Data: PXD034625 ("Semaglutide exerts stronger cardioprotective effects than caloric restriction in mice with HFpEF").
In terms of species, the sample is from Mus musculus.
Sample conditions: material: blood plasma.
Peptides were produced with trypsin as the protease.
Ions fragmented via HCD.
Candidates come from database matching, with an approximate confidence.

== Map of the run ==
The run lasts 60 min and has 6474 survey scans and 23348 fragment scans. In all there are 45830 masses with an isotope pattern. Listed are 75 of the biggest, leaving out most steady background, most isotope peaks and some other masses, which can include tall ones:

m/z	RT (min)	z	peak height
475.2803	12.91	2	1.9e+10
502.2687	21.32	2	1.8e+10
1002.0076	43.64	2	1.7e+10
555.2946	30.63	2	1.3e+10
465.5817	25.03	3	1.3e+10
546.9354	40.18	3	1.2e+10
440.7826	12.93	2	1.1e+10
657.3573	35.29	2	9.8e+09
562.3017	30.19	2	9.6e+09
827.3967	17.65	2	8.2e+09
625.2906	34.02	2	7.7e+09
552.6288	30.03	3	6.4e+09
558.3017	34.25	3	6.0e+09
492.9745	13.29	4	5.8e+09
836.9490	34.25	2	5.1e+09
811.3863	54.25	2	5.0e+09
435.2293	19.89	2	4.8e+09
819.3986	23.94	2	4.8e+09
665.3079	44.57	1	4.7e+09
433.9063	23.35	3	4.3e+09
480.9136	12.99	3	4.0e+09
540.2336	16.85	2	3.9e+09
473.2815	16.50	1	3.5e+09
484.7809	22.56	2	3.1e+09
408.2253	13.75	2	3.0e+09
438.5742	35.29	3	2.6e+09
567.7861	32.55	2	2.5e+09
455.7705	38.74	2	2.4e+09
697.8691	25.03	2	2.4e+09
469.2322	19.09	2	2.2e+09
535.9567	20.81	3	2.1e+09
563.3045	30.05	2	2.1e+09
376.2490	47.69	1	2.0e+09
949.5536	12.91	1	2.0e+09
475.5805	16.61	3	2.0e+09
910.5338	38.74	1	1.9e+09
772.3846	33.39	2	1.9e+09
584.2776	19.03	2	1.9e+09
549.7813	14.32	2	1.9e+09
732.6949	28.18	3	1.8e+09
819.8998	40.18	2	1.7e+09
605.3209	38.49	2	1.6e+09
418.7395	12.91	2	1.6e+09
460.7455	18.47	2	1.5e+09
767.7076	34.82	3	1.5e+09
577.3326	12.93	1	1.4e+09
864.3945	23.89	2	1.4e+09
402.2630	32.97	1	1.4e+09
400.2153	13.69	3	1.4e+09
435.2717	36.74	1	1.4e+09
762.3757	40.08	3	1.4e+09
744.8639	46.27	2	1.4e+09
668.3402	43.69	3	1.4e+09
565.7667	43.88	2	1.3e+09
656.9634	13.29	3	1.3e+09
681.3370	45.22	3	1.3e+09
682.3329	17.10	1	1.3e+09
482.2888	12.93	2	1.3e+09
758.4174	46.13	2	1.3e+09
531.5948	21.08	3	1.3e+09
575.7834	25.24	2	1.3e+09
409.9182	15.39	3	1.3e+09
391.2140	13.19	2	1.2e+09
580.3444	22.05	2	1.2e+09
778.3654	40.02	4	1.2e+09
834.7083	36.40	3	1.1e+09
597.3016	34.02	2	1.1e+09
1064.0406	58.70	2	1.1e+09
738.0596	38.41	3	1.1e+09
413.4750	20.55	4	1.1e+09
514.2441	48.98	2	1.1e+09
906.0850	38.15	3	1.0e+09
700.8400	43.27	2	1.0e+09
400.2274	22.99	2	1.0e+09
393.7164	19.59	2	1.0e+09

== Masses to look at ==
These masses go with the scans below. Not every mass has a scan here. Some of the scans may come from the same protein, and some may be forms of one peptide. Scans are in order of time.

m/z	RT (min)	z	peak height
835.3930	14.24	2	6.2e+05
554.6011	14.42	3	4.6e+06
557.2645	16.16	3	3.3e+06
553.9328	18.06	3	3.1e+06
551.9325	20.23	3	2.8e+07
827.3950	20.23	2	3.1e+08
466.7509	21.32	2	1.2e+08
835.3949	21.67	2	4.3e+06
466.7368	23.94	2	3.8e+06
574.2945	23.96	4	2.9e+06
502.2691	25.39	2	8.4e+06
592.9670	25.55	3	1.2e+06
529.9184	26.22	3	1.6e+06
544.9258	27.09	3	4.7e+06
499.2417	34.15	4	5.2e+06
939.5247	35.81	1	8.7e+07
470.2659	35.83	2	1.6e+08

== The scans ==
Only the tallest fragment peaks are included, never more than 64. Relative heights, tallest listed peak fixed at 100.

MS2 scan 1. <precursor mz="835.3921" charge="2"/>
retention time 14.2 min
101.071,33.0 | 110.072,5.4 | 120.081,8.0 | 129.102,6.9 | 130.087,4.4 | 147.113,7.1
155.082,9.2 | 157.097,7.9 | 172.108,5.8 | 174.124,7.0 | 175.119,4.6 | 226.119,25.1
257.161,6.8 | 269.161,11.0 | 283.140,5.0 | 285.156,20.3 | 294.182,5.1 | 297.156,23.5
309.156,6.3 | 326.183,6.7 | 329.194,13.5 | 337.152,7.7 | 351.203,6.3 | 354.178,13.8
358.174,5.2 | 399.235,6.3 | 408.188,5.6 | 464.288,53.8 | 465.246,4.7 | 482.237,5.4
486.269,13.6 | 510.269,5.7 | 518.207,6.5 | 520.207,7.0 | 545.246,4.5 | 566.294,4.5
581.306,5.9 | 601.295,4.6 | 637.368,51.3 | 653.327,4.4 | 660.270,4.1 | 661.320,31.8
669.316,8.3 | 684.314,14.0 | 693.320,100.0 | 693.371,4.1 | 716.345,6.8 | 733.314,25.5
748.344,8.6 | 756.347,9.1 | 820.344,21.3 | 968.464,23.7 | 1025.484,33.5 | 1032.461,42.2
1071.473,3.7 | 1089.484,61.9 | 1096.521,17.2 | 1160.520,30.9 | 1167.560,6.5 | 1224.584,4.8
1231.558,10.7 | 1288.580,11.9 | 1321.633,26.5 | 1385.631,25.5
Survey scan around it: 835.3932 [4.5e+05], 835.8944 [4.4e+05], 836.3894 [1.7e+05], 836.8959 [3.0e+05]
Labelled peaks:
- immonium Q, 101.071
- a2, 129.102
- int. PG, 155.082
- b2, 157.097
- y1, 175.119
- int. QP, 226.119
- a3, 257.161
- int. GQP, 283.140
- b3, 285.156
- int. PGAA, 297.156
- y3, 329.194
- int. QPGA, 354.178
- b6, 510.269
- y10^2, 545.246
- b7, 581.306
- y14-CH4SO^2, 661.320
- y6-CH4SO, 669.316
- y14-H2O^2, 684.314
- y14^2, 693.320
- y6, 733.314
- y15-H2O^2, 748.344
- y7-CH4SO, 756.347
- y7, 820.344
- y9-CH4SO, 968.464
- y10-CH4SO, 1025.484
- y9, 1032.461
- y10-H2O, 1071.473
- y10, 1089.484
- y11-CH4SO, 1096.521
- y11, 1160.520
- y12-CH4SO, 1167.560
- y13-CH4SO, 1224.584
- y12, 1231.558
- y13, 1288.580
- y14-CH4SO, 1321.633
- y14, 1385.631
Call: VGQPGAAGP(ox)VSPM(ox)C(cam)PGR (likely, 65%) / VGQPGAAGP(ox)VSP(ox)MC(cam)PGR (unlikely, 5%) / something unlisted (unlikely, 30%)
The peaks do not settle the modification site.
From: Alpha-2-HS-glycoprotein (Ahsg, P29699), if the peptide is right

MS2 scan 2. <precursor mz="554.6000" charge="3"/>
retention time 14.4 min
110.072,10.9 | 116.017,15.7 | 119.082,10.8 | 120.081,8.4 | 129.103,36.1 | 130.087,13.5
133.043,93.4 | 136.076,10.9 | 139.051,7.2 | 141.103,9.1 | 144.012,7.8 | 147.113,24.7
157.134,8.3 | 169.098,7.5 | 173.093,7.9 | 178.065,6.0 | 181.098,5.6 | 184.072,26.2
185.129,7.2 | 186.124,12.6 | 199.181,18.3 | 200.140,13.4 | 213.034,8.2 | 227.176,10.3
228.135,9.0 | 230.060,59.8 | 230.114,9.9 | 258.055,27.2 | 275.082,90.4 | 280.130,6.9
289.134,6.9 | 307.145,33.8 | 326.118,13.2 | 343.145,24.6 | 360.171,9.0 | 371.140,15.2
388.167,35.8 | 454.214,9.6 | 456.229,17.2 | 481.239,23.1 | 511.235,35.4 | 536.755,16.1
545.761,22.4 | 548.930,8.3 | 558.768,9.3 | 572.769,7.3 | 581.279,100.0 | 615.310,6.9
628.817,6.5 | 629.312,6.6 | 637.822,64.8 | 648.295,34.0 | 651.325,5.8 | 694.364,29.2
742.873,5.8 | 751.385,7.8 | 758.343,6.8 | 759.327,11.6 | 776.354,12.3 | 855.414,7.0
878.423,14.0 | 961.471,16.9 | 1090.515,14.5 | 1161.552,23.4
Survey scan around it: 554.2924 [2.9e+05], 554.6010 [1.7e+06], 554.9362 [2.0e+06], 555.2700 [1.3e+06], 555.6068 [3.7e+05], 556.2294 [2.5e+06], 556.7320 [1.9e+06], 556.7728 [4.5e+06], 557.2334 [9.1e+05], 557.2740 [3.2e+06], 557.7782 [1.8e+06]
Labelled peaks:
- immonium H, 110.072
- immonium F, 120.081
- y1-H2O, 129.103
- y1-NH3, 130.087
- a1, 133.043
- y1, 147.113
- int. LA-CO, 157.134
- int. LA, 185.129
- int. LL-CO, 199.181
- int. NL-CO, 200.140
- int. LL, 227.176
- int. NL, 228.135
- b2-NH3, 258.055
- b2, 275.082
- y2-H2O, 289.134
- y2, 307.145
- a3, 360.171
- b3-NH3, 371.140
- b3, 388.167
- y3, 454.214
- y7^2, 481.239
- y4, 511.235
- y8-H2O^2, 536.755
- y8^2, 545.761
- precursor-NH3^3, 548.930
- y9-NH3^2, 572.769
- y9^2, 581.279
- y10-H2O^2, 628.817
- y10-NH3^2, 629.312
- y10^2, 637.822
- y5, 648.295
- y11^2, 694.364
- y12-NH3^2, 742.873
- y12^2, 751.385
- b12^2, 758.343
- y6-NH3, 759.327
- y6, 776.354
- y7, 961.471
- y8, 1090.515
- y9, 1161.552
Call: C(cam)NLLAEK(cam)QHGFC(cam)K (probable, 90%)
From: Alpha-2-HS-glycoprotein (Ahsg, P29699)

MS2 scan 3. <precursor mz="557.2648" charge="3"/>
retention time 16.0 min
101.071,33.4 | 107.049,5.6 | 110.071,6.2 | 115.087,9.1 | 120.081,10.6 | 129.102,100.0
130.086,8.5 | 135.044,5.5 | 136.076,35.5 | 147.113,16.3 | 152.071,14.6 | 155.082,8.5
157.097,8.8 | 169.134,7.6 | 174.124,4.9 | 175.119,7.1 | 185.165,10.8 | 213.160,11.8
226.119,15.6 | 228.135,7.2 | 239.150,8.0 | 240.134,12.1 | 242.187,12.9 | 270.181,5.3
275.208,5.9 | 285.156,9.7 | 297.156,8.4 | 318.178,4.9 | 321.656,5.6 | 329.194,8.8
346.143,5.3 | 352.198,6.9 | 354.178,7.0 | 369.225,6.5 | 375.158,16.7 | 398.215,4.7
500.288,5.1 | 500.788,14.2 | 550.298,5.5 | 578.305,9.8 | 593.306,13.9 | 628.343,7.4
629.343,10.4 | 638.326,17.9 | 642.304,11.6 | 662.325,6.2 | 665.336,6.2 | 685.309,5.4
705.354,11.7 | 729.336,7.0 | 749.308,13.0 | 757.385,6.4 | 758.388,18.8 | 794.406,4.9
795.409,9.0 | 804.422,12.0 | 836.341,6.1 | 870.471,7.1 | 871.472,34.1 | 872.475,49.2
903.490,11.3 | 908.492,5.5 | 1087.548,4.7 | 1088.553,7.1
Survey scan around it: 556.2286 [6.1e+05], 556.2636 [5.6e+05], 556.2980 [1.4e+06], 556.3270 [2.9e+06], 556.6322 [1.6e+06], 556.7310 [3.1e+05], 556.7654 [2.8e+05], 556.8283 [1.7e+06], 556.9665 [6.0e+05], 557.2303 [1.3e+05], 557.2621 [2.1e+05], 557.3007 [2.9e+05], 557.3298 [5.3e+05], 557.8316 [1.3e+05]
Labelled peaks:
- immonium Q, 101.071
- a2, 129.102
- b2, 157.097
- y1, 175.119
- int. PGA, 226.119
- b3, 285.156
- int. PGAA, 297.156
- y3, 329.194
- int. QPGA, 354.178
- y6^2, 375.158
- b8, 638.326
- y6, 749.308
- y7, 836.341
Call: VGQPGAAGPVSPM(diox)C(cam)PGR (possible, 40%) / something unlisted (possible, 60%)
From: Alpha-2-HS-glycoprotein (Ahsg, P29699), if the peptide is right

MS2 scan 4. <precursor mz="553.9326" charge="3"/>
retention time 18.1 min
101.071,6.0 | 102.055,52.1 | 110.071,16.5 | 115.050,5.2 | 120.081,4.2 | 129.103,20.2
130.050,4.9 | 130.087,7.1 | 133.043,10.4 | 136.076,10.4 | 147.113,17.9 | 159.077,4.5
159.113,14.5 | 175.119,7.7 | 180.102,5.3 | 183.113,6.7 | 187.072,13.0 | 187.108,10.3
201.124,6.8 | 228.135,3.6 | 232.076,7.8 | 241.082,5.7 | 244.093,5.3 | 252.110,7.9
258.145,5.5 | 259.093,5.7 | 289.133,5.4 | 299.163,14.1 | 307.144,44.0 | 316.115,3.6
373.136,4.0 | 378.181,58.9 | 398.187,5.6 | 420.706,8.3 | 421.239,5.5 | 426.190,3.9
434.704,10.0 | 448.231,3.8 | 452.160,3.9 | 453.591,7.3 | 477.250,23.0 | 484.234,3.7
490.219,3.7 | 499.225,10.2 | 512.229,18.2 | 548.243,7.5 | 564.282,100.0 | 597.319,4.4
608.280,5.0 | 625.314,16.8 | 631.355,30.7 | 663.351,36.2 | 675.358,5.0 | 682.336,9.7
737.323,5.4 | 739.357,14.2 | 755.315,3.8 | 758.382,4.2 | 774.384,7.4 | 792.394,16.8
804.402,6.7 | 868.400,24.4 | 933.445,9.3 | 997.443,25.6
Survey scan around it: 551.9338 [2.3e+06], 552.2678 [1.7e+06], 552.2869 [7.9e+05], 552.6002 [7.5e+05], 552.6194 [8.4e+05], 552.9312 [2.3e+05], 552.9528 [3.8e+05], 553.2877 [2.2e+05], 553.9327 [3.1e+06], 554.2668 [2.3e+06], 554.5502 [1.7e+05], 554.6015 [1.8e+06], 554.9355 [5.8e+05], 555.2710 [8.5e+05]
Labelled peaks:
- immonium E, 102.055
- immonium H, 110.071
- int. GG, 115.050
- y1-H2O, 129.103
- y1-NH3, 130.087
- immonium C(cam), 133.043
- y1, 147.113
- int. GE-CO, 159.077
- int. VS-CO, 159.113
- int. GE, 187.072
- int. VS, 187.108
- int. NL, 228.135
- int. AC(cam), 232.076
- int. EE-H2O, 241.082
- int. GGE, 244.093
- int. HN, 252.110
- int. SVA, 258.145
- int. EE, 259.093
- y2-H2O, 289.133
- y2, 307.144
- int. GEE, 316.115
- int. GGEE, 373.136
- y3, 378.181
- b3, 398.187
- b8-NH3^2, 426.190
- b8^2, 434.704
- b4-CH4SO, 448.231
- y4, 477.250
- a4, 484.234
- b9-H2O^2, 490.219
- b9^2, 499.225
- b4, 512.229
- y5, 564.282
- a5, 597.319
- b5, 625.314
- y6, 663.351
- b7-CH4SO, 675.358
- b6, 682.336
- b7, 739.357
- y7-H2O, 774.384
- y7, 792.394
- b8-CH4SO, 804.402
- b8, 868.400
- b9-CH4SO, 933.445
- b9, 997.443
Call: LM(ox)HNLGGEEVSVAC(cam)K (probable, 85%) / LMH(ox)NLGGEEVSVAC(cam)K (unlikely, 15%)
The peaks do not settle the modification site.
From: Alpha-2-HS-glycoprotein (Ahsg, P29699)

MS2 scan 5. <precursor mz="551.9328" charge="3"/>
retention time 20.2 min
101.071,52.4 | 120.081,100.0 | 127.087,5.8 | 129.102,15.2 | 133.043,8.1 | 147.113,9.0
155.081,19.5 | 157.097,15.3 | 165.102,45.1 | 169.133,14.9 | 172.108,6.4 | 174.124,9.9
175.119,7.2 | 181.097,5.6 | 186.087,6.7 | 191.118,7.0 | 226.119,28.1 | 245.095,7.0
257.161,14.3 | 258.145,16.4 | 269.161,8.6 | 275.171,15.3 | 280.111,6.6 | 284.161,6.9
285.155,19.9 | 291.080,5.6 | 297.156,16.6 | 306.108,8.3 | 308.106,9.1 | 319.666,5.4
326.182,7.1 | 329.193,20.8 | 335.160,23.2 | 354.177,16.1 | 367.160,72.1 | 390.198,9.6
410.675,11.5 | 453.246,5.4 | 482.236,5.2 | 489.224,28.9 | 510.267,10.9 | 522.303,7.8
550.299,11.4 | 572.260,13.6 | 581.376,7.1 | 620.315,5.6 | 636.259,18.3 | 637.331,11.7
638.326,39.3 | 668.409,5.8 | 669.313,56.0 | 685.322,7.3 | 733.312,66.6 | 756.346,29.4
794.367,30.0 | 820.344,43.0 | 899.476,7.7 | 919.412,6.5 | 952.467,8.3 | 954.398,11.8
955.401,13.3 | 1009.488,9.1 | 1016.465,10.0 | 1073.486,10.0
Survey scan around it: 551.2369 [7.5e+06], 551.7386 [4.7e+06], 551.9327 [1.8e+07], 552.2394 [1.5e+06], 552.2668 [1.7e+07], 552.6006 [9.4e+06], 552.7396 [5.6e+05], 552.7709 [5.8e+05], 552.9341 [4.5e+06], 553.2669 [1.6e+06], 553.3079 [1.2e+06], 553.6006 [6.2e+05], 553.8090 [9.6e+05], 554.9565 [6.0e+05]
Labelled peaks:
- immonium Q, 101.071
- int. PG-CO, 127.087
- a2, 129.102
- immonium C(cam), 133.043
- int. PG, 155.081
- b2, 157.097
- y3^2, 165.102
- y1, 175.119
- int. GQ, 186.087
- int. QP, 226.119
- int. PM(ox), 245.095
- a3, 257.161
- int. PVS, 284.161
- b3, 285.155
- int. PGAA, 297.156
- y3, 329.193
- y6-CH4SO^2, 335.160
- int. QPGA, 354.177
- y6^2, 367.160
- y7^2, 410.675
- y4, 489.224
- b6, 510.267
- y5-CH4SO, 572.260
- b8-H2O, 620.315
- y5, 636.259
- b8, 638.326
- y6-CH4SO, 669.313
- y14^2, 685.322
- y6, 733.312
- y7-CH4SO, 756.346
- y7, 820.344
- y8, 919.412
- y9-CH4SO, 952.467
- y10-CH4SO, 1009.488
- y9, 1016.465
- y10, 1073.486
Call: VGQPGAAGPVSPM(ox)C(cam)PGR (confident, 99%)
From: Alpha-2-HS-glycoprotein (Ahsg, P29699)

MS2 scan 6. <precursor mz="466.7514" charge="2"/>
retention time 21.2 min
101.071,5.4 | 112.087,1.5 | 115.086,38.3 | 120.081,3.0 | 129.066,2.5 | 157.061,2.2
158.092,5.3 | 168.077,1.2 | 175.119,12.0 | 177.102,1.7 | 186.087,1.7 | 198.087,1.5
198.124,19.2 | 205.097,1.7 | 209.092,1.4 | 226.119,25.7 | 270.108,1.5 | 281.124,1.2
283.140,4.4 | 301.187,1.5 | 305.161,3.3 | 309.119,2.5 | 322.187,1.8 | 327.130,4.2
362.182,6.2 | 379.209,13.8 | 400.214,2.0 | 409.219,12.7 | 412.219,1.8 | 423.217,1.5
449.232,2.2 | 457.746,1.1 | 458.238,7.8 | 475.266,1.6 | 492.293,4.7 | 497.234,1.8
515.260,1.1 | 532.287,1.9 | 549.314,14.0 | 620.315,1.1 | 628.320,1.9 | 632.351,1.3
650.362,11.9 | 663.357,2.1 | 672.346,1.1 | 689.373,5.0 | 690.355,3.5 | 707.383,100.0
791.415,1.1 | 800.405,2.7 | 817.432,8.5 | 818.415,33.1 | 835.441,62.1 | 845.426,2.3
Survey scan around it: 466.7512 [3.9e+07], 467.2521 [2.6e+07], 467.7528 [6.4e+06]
Labelled peaks:
- immonium Q, 101.071
- immonium R-NH3, 112.087
- immonium F, 120.081
- y1-NH3, 158.092
- y1, 175.119
- int. GF-CO, 177.102
- int. QG, 186.087
- a2, 198.124
- int. GF, 205.097
- b2-NH3, 209.092
- b2, 226.119
- b3, 283.140
- y2-NH3, 305.161
- y2, 322.187
- y3-NH3, 362.182
- y3, 379.209
- y8-H2O^2, 409.219
- precursor-H2O^2, 457.746
- precursor-NH3^2, 458.238
- y4-NH3, 475.266
- y4, 492.293
- y5-NH3, 532.287
- y5, 549.314
- y6-H2O, 632.351
- y6, 650.362
- y7-H2O, 689.373
- y7-NH3, 690.355
- y7, 707.383
- y8-H2O, 817.432
- y8-NH3, 818.415
- y8, 835.441
Call: PQGTGLGFR (confident, 99%)
From: Alpha-2-HS-glycoprotein (Ahsg, P29699)

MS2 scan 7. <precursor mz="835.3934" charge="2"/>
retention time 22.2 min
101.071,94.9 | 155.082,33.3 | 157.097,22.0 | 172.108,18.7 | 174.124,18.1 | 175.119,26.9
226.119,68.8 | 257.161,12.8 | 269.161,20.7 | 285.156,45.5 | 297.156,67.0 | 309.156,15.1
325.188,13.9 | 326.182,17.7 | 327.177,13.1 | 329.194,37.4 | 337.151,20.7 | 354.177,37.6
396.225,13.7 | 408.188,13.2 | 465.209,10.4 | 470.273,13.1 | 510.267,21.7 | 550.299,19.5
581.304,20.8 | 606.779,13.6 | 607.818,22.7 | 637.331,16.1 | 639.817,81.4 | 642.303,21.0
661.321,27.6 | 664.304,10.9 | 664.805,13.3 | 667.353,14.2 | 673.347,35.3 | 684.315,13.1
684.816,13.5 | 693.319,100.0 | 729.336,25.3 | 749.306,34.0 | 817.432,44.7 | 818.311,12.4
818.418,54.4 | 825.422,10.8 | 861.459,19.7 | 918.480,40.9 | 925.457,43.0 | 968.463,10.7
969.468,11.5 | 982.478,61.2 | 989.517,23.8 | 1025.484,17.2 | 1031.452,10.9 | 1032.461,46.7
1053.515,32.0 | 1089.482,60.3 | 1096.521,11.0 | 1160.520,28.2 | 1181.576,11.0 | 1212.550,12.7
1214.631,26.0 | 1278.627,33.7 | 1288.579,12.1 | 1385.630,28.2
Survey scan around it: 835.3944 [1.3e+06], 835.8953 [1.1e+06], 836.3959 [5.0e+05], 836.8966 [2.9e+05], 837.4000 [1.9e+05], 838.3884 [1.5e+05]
Against scan 5, the neutral mass is about 16.00 Da heavier. Recurring here: that scan's b2, b3, b6, y1 and y3. Moved by the same mass, divided by the ion's charge: that scan's y6 to 749.306, y9 to 1032.461, y10 to 1089.482, y14^2 to 693.319.
Labelled peaks:
- immonium Q, 101.071
- b2, 157.097
- y1, 175.119
- int. PGA, 226.119
- a3, 257.161
- b3, 285.156
- int. PGAA, 297.156
- int. AGPV, 325.188
- y3, 329.194
- int. QPGA, 354.177
- b6, 510.267
- b7, 581.304
- y14-CH4SO^2, 661.321
- y14-H2O^2, 684.315
- y14-H2O^2 iso1, 684.816
- y14^2, 693.319
- y6, 749.306
- y9-CH4SO, 968.463
- y9-CH4SO iso1, 969.468
- y10-CH4SO, 1025.484
- y9, 1032.461
- y10, 1089.482
- y11-CH4SO, 1096.521
- y11, 1160.520
- y13, 1288.579
- y14, 1385.630
Call: VGQPGAAGPVSP(ox)M(ox)C(cam)PGR (possible, 55%) / VGQPGAAGPVSPM(ox)C(cam)P(ox)GR (unlikely, 15%) / something unlisted (unlikely, 30%)
The peaks do not settle the modification site.
From: Alpha-2-HS-glycoprotein (Ahsg, P29699), if the peptide is right

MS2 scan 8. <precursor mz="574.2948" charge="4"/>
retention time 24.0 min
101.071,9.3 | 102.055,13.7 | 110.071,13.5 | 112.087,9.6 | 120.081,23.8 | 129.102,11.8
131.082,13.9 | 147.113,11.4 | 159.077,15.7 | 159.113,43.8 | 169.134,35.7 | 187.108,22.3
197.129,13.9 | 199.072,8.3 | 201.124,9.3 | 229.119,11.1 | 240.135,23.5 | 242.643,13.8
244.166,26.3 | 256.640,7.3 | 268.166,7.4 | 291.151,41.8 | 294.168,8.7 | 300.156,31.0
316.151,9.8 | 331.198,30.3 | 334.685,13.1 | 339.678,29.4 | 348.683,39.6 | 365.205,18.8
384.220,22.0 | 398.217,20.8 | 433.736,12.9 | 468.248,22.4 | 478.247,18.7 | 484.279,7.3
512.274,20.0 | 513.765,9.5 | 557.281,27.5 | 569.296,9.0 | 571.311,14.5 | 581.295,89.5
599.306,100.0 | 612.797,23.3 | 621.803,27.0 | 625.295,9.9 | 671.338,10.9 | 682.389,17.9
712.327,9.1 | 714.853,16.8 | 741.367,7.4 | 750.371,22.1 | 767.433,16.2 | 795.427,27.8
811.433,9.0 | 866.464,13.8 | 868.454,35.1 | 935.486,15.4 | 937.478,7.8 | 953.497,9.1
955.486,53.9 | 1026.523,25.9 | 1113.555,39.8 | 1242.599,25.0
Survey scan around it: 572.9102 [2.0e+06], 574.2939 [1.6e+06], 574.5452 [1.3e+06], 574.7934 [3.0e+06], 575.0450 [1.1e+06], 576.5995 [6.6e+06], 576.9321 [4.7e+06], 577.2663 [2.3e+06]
Labelled peaks:
- immonium E, 102.055
- immonium H, 110.071
- immonium R-NH3, 112.087
- immonium F, 120.081
- y1-H2O, 129.102
- int. AS-CO, 131.082
- y1, 147.113
- int. AS, 159.077
- int. SV-CO, 159.113
- int. PV-CO, 169.134
- int. SV, 187.108
- int. PV, 197.129
- int. VE-CO, 201.124
- int. VE, 229.119
- y2, 244.166
- b4^2, 256.640
- int. PVA, 268.166
- b5-H2O^2, 291.151
- b2, 294.168
- b5^2, 300.156
- int. SVE, 316.151
- y3, 331.198
- b6-H2O^2, 339.678
- b6^2, 348.683
- b3, 365.205
- b7^2, 398.217
- b8^2, 433.736
- y9^2, 478.247
- a4, 484.279
- b4, 512.274
- y10^2, 513.765
- y11^2, 557.281
- a5, 571.311
- b5-H2O, 581.295
- b5, 599.306
- y12-H2O^2, 612.797
- y12^2, 621.803
- y13^2, 671.338
- y6, 682.389
- y14^2, 714.853
- y15-H2O^2, 741.367
- y15^2, 750.371
- a7, 767.433
- b7, 795.427
- y7, 811.433
- b8, 866.464
- y8, 868.454
- b9-H2O, 935.486
- y9-H2O, 937.478
- b9, 953.497
- y9, 955.486
- y10, 1026.523
- y11, 1113.555
- y12, 1242.599
Call: RHAFSPVASVESASGETLHSPK (confident, 99%)
From: Alpha-2-HS-glycoprotein (Ahsg, P29699)

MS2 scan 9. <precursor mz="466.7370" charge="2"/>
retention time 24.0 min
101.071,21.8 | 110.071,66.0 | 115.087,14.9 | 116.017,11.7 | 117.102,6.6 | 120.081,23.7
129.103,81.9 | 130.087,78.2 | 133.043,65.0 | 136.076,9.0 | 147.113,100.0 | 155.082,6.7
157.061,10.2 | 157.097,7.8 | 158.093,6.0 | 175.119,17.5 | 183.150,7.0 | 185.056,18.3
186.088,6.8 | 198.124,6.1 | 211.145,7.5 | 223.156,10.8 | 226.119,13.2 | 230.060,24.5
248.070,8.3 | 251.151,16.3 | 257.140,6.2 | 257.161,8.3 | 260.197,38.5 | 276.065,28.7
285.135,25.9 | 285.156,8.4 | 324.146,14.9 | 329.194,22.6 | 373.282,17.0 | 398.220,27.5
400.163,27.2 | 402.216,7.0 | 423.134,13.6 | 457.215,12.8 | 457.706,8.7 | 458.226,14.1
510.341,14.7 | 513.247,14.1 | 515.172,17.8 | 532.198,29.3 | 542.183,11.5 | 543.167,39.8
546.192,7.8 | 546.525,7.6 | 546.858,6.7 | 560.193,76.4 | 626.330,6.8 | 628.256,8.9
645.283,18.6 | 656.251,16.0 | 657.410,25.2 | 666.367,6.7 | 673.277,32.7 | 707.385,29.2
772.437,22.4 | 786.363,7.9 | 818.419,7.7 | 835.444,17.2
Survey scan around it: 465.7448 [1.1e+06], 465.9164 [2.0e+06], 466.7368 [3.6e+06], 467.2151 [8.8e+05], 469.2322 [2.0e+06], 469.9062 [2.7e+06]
Labelled peaks:
- immonium H, 110.071
- immonium F, 120.081
- y1-H2O, 129.103
- y1-NH3, 130.087
- a1, 133.043
- y1, 147.113
- int. HI-CO, 223.156
- a2, 248.070
- int. HI, 251.151
- int. FH-CO, 257.140
- y2, 260.197
- b2, 276.065
- int. FH, 285.135
- y3, 373.282
- int. FHI, 398.220
- int. DFH, 400.163
- b3, 423.134
- precursor-NH3^2, 458.226
- y4, 510.341
- int. DFHI, 513.247
- a4, 532.198
- b4-H2O, 542.183
- b4, 560.193
- a5, 645.283
- y5, 657.410
- b5, 673.277
- y6, 772.437
- b6, 786.363
Call: C(cam)DFHILK (confident, 99%)
From: Alpha-2-HS-glycoprotein (Ahsg, P29699)

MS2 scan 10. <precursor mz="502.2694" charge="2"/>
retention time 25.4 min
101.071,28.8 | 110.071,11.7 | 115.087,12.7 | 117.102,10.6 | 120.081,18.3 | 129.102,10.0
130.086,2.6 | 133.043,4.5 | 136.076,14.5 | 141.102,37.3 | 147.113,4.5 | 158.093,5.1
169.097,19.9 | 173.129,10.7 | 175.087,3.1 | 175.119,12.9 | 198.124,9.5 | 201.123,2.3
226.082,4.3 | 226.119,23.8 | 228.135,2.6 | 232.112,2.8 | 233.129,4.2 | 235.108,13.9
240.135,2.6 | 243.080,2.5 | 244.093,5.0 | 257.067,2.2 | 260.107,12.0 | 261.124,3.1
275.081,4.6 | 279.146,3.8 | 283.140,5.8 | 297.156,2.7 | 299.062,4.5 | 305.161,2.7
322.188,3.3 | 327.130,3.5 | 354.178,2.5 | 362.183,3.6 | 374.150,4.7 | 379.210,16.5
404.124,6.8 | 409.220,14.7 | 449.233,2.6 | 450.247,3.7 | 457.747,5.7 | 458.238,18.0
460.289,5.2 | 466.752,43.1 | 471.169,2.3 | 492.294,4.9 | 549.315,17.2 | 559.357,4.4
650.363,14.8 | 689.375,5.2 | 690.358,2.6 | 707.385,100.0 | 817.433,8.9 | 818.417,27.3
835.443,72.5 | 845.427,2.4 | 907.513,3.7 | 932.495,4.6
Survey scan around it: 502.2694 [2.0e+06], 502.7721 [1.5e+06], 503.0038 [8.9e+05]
Against scan 6, the neutral mass is about 71.04 Da heavier. Shared peaks include that scan's y1, y2, y3, y4, y5, y6, y7 and y8. Shifted by that mass: scan 6's b2 to 297.156 (b3 here), b3 to 354.178 (b4 here).
Labelled peaks:
- immonium Q, 101.071
- immonium F, 120.081
- a2, 141.102
- y1-NH3, 158.093
- b2, 169.097
- y1, 175.119
- int. PQ-CO, 198.124
- int. PQ, 226.119
- int. GLG, 228.135
- b3-H2O, 279.146
- int. PQG, 283.140
- b3, 297.156
- y2-NH3, 305.161
- y2, 322.188
- b4, 354.178
- y3-NH3, 362.183
- y3, 379.210
- y8-H2O^2, 409.220
- y9-H2O^2, 457.747
- y9-NH3^2, 458.238
- y9^2, 466.752
- y4, 492.294
- y5, 549.315
- y6, 650.363
- y7-H2O, 689.375
- y7-NH3, 690.358
- y7, 707.385
- y8-H2O, 817.433
- y8-NH3, 818.417
- y8, 835.443
- y9, 932.495
Call: APQGTGLGFR (confident, 99%)
From: Alpha-2-HS-glycoprotein (Ahsg, P29699)

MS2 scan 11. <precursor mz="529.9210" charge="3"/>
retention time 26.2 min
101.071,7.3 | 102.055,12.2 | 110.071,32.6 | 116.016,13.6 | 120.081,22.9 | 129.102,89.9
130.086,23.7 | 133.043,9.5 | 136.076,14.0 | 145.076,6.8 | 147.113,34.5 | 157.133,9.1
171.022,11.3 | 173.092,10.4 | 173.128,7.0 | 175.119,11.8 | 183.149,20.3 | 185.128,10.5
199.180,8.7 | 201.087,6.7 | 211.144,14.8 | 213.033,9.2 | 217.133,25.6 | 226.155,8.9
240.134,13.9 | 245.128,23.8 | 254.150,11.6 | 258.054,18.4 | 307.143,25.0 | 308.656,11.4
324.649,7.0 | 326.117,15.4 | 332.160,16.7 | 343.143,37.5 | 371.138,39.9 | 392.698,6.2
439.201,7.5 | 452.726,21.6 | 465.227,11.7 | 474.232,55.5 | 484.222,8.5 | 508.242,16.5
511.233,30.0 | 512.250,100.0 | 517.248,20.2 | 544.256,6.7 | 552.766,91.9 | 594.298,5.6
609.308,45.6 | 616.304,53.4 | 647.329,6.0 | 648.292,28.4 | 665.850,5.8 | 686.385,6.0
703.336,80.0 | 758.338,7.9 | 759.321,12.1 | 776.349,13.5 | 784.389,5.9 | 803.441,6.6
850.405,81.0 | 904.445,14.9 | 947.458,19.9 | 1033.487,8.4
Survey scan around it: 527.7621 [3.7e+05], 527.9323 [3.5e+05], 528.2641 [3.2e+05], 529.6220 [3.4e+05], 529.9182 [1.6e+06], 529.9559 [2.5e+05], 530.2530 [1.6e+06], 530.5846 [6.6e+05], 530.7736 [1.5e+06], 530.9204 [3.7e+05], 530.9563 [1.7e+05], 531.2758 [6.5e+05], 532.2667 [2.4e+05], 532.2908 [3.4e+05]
Compared with scan 2, this peptide measures about 74.04 Da lighter. Recurring here: scan 2's y1, y2, y4, y5 and y6.
Labelled peaks:
- immonium Q, 101.071
- immonium E, 102.055
- immonium H, 110.071
- immonium F, 120.081
- y1-H2O, 129.102
- y1-NH3, 130.086
- a1, 133.043
- y1, 147.113
- int. LA-CO, 157.133
- int. AE-CO, 173.092
- int. LA, 185.128
- int. AE, 201.087
- b2, 258.054
- y2, 307.143
- y5^2, 324.649
- a3, 343.143
- b3, 371.138
- y7^2, 452.726
- b4, 484.222
- y8-H2O^2, 508.242
- y4, 511.233
- y8^2, 517.248
- y9-NH3^2, 544.256
- y9^2, 552.766
- y10^2, 609.308
- y5, 648.292
- y11^2, 665.850
- y6-NH3, 759.321
- y6, 776.349
- y7, 904.445
- y8, 1033.487
Call: C(cam)N(-nh3)LLAEKQHGFC(cam)K (probable, 90%)
From: Alpha-2-HS-glycoprotein (Ahsg, P29699)

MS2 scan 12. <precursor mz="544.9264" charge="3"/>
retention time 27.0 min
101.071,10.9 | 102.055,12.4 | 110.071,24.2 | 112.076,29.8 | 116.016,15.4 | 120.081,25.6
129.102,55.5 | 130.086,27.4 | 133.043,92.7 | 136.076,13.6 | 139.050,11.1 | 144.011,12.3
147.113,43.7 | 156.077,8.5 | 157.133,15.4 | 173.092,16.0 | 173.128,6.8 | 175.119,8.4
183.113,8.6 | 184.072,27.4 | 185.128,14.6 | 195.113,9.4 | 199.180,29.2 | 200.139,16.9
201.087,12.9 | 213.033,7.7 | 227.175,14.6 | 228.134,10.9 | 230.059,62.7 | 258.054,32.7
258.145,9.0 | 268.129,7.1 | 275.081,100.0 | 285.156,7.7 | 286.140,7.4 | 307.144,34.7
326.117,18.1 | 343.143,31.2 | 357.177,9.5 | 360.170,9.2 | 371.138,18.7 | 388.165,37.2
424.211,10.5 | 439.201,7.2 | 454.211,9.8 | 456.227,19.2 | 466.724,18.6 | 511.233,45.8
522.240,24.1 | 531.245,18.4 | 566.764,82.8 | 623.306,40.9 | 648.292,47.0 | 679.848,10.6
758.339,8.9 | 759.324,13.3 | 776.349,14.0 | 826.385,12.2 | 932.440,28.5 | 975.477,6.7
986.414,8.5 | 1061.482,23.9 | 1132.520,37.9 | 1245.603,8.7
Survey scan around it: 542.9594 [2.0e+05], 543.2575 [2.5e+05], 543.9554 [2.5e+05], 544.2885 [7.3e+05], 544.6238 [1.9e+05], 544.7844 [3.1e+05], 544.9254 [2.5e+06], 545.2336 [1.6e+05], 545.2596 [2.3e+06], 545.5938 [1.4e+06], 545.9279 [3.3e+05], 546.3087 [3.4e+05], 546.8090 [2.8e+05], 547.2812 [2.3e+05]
Compared with scan 2, the neutral mass is about 29.02 Da lighter. Recurring here: that scan's b2, b3, y1, y2, y3, y4, y5 and y6. Moved by the same mass, divided by the ion's charge: that scan's y7 to 932.440, y7^2 to 466.724, y8 to 1061.482, y8^2 to 531.245, y9 to 1132.520.
Labelled peaks:
- immonium Q, 101.071
- immonium E, 102.055
- immonium H, 110.071
- immonium F, 120.081
- y1-H2O, 129.102
- y1-NH3, 130.086
- a1, 133.043
- y1, 147.113
- int. LA-CO, 157.133
- int. AE-CO, 173.092
- int. LA, 185.128
- int. LL-CO, 199.180
- int. NL-CO, 200.139
- int. AE, 201.087
- int. LL, 227.175
- int. NL, 228.134
- b2-NH3, 258.054
- int. EK(fo)-CO, 258.145
- int. EK(fo)-H2O, 268.129
- b2, 275.081
- int. K(fo)Q, 285.156
- int. EK(fo), 286.140
- y2, 307.144
- int. AEK(fo), 357.177
- a3, 360.170
- b3-NH3, 371.138
- b3, 388.165
- y3, 454.211
- y7^2, 466.724
- y4, 511.233
- y8-H2O^2, 522.240
- y8^2, 531.245
- y9^2, 566.764
- y10^2, 623.306
- y5, 648.292
- y11^2, 679.848
- y6-NH3, 759.324
- y6, 776.349
- y7, 932.440
- y8, 1061.482
- y9, 1132.520
- y10, 1245.603
Call: C(cam)NLLAEK(fo)QHGFC(cam)K (probable, 90%)
From: Alpha-2-HS-glycoprotein (Ahsg, P29699)

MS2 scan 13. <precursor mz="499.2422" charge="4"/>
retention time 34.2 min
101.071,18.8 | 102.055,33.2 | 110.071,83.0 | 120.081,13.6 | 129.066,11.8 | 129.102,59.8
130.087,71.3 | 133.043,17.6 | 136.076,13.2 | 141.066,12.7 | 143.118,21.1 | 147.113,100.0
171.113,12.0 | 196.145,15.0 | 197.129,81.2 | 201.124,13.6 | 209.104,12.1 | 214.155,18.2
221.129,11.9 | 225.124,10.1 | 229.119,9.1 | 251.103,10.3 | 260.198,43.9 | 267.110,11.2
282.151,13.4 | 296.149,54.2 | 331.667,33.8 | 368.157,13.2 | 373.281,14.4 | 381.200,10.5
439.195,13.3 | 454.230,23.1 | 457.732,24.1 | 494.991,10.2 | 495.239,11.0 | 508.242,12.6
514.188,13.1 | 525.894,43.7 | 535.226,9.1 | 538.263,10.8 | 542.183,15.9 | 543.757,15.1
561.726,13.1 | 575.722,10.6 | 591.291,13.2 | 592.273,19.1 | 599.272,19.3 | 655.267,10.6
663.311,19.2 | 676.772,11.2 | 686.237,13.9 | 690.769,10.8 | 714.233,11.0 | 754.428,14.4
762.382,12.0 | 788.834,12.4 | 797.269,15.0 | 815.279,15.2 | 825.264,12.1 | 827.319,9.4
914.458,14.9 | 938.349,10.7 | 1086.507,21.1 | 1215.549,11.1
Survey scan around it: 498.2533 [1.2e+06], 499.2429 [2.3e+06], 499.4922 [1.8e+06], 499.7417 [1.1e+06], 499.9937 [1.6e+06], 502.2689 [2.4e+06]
Relative to scan 9, the neutral mass is about 1061.48 Da heavier. Shared peaks include that scan's y1, y2 and y3.
Labelled peaks:
- a1, 101.071
- immonium E, 102.055
- immonium H, 110.071
- immonium F, 120.081
- y1-H2O, 129.102
- y1-NH3, 130.087
- immonium C(cam), 133.043
- int. AV-CO, 143.118
- y1, 147.113
- int. AV, 171.113
- int. VE-CO, 201.124
- int. HA, 209.104
- a2, 214.155
- b2-NH3, 225.124
- int. VE, 229.119
- y2, 260.198
- int. EH, 267.110
- b5-H2O^2, 296.149
- b6-H2O^2, 331.667
- int. TEH, 368.157
- y3, 373.281
- b7-H2O^2, 381.200
- int. TEHA, 439.195
- b4-H2O, 454.230
- y7^2, 457.732
- precursor-NH3^4, 494.991
- int. D(-h2o)FHI, 495.239
- y13^3, 508.242
- int. C(cam)D(-h2o)FH, 542.183
- y9^2, 543.757
- b5-H2O, 591.291
- b5-NH3, 592.273
- y10-H2O^2, 599.272
- b6-NH3, 663.311
- y6, 754.428
- b7-NH3, 762.382
- y7, 914.458
- y9, 1086.507
- y10, 1215.549
Call: QLTEHAVEGDC(cam)D(-h2o)FHILK (probable, 85%) / something unlisted (unlikely, 15%)
From: Alpha-2-HS-glycoprotein (Ahsg, P29699)

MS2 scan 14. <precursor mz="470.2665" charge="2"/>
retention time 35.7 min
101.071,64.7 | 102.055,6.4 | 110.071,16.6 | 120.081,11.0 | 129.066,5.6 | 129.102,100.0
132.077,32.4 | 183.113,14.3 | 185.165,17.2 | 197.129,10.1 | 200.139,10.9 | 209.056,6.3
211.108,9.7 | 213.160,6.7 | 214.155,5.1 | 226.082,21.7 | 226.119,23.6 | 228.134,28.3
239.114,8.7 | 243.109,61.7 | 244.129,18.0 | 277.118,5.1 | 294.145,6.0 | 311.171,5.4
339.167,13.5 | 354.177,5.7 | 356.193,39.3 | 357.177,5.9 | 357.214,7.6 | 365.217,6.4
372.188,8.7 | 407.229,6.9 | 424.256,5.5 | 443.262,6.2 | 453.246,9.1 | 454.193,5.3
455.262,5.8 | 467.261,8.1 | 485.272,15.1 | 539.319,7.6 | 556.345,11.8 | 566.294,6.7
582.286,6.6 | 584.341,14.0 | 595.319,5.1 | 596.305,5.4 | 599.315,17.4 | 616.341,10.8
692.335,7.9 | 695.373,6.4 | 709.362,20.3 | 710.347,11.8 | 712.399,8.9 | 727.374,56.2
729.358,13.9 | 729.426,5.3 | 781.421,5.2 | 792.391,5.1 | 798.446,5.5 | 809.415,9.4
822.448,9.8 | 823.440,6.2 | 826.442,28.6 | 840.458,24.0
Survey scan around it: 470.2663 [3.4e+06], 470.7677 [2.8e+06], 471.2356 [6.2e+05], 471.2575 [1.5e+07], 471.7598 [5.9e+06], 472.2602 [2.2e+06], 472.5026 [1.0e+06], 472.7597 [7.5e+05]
Labelled peaks:
- a1, 101.071
- y1-H2O, 129.102
- a2, 200.139
- b2-NH3, 211.108
- y2-H2O, 226.119
- b2, 228.134
- y2, 244.129
- int. QID(-h2o), 339.167
- int. LNQ, 356.193
- y3, 357.214
- b4, 455.262
- y4-H2O, 467.261
- y4, 485.272
- b5-NH3, 566.294
- y5-NH3, 582.286
- y5, 599.315
- y6-NH3, 695.373
- y6, 712.399
Call: QVLNQID(-h2o)K (probable, 85%) / something unlisted (unlikely, 15%)
From: Alpha-2-HS-glycoprotein (Ahsg, P29699)

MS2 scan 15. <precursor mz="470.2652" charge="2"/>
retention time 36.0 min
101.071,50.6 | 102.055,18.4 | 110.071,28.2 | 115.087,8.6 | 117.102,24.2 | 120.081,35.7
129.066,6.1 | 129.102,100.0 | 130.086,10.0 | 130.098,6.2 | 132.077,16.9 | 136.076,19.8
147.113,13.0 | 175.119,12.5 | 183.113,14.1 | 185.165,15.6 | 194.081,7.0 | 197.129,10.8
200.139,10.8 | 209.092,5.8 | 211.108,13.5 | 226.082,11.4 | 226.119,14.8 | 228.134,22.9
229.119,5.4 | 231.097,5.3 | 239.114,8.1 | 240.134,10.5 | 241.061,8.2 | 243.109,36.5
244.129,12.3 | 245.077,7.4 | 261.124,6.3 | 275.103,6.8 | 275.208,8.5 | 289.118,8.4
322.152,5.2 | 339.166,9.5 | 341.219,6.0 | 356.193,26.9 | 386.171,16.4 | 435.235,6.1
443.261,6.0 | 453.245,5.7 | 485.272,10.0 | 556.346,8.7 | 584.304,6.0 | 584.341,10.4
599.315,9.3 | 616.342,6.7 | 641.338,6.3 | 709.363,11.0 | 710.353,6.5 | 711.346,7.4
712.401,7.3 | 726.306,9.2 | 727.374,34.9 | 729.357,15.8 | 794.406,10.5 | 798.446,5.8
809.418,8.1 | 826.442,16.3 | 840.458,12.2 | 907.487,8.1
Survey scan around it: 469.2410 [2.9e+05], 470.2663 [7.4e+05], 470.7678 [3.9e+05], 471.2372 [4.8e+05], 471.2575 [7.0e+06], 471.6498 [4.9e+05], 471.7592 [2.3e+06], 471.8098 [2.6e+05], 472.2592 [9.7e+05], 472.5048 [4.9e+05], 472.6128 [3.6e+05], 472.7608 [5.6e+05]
Same precursor as scan 14 and at about the same time. Shared peaks include that scan's b2, y2, y4, y5 and y6.
Labelled peaks:
- a1, 101.071
- y1-H2O, 129.102
- y1-NH3, 130.086
- y1, 147.113
- a2, 200.139
- b2-NH3, 211.108
- y2-H2O, 226.119
- b2, 228.134
- y2, 244.129
- int. QID(-h2o), 339.166
- b3, 341.219
- int. LNQ, 356.193
- y4, 485.272
- y5, 599.315
- y6, 712.401
Call: QVLNQID(-h2o)K (probable, 90%)
From: Alpha-2-HS-glycoprotein (Ahsg, P29699)

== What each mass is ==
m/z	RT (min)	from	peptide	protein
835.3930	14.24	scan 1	VGQPGAAGP(ox)VSPM(ox)C(cam)PGR (uncertain)	Ahsg, if the peptide is right
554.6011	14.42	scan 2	C(cam)NLLAEK(cam)QHGFC(cam)K	Ahsg
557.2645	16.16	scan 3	VGQPGAAGPVSPM(diox)C(cam)PGR (only a guess)	Ahsg, if the peptide is right
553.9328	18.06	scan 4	LM(ox)HNLGGEEVSVAC(cam)K (site uncertain)	Ahsg
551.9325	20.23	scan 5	VGQPGAAGPVSPM(ox)C(cam)PGR	Ahsg
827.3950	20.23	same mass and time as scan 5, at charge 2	VGQPGAAGPVSPM(ox)C(cam)PGR	Ahsg
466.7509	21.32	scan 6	PQGTGLGFR	Ahsg
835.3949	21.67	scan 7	VGQPGAAGPVSP(ox)M(ox)C(cam)PGR (uncertain)	Ahsg, if the peptide is right
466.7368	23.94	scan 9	C(cam)DFHILK	Ahsg
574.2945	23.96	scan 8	RHAFSPVASVESASGETLHSPK	Ahsg
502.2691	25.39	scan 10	APQGTGLGFR	Ahsg
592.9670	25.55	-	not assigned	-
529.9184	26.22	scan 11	C(cam)N(-nh3)LLAEKQHGFC(cam)K	Ahsg
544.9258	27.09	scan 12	C(cam)NLLAEK(fo)QHGFC(cam)K	Ahsg
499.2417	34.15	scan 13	QLTEHAVEGDC(cam)D(-h2o)FHILK	Ahsg
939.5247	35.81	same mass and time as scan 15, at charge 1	QVLNQID(-h2o)K	Ahsg
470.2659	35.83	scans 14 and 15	QVLNQID(-h2o)K	Ahsg

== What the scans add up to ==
- Scans 2, 4, 5, 6, 8, 9, 10, 11, 12, 13, 14 and 15: 9 peptides of Alpha-2-HS-glycoprotein (Ahsg, P29699). These scans cover residues 19-28, 58-65, 104-120, 219-231, 234-248 and 301-339 of its 345 residues. Scans 1, 3 and 7 may belong here too.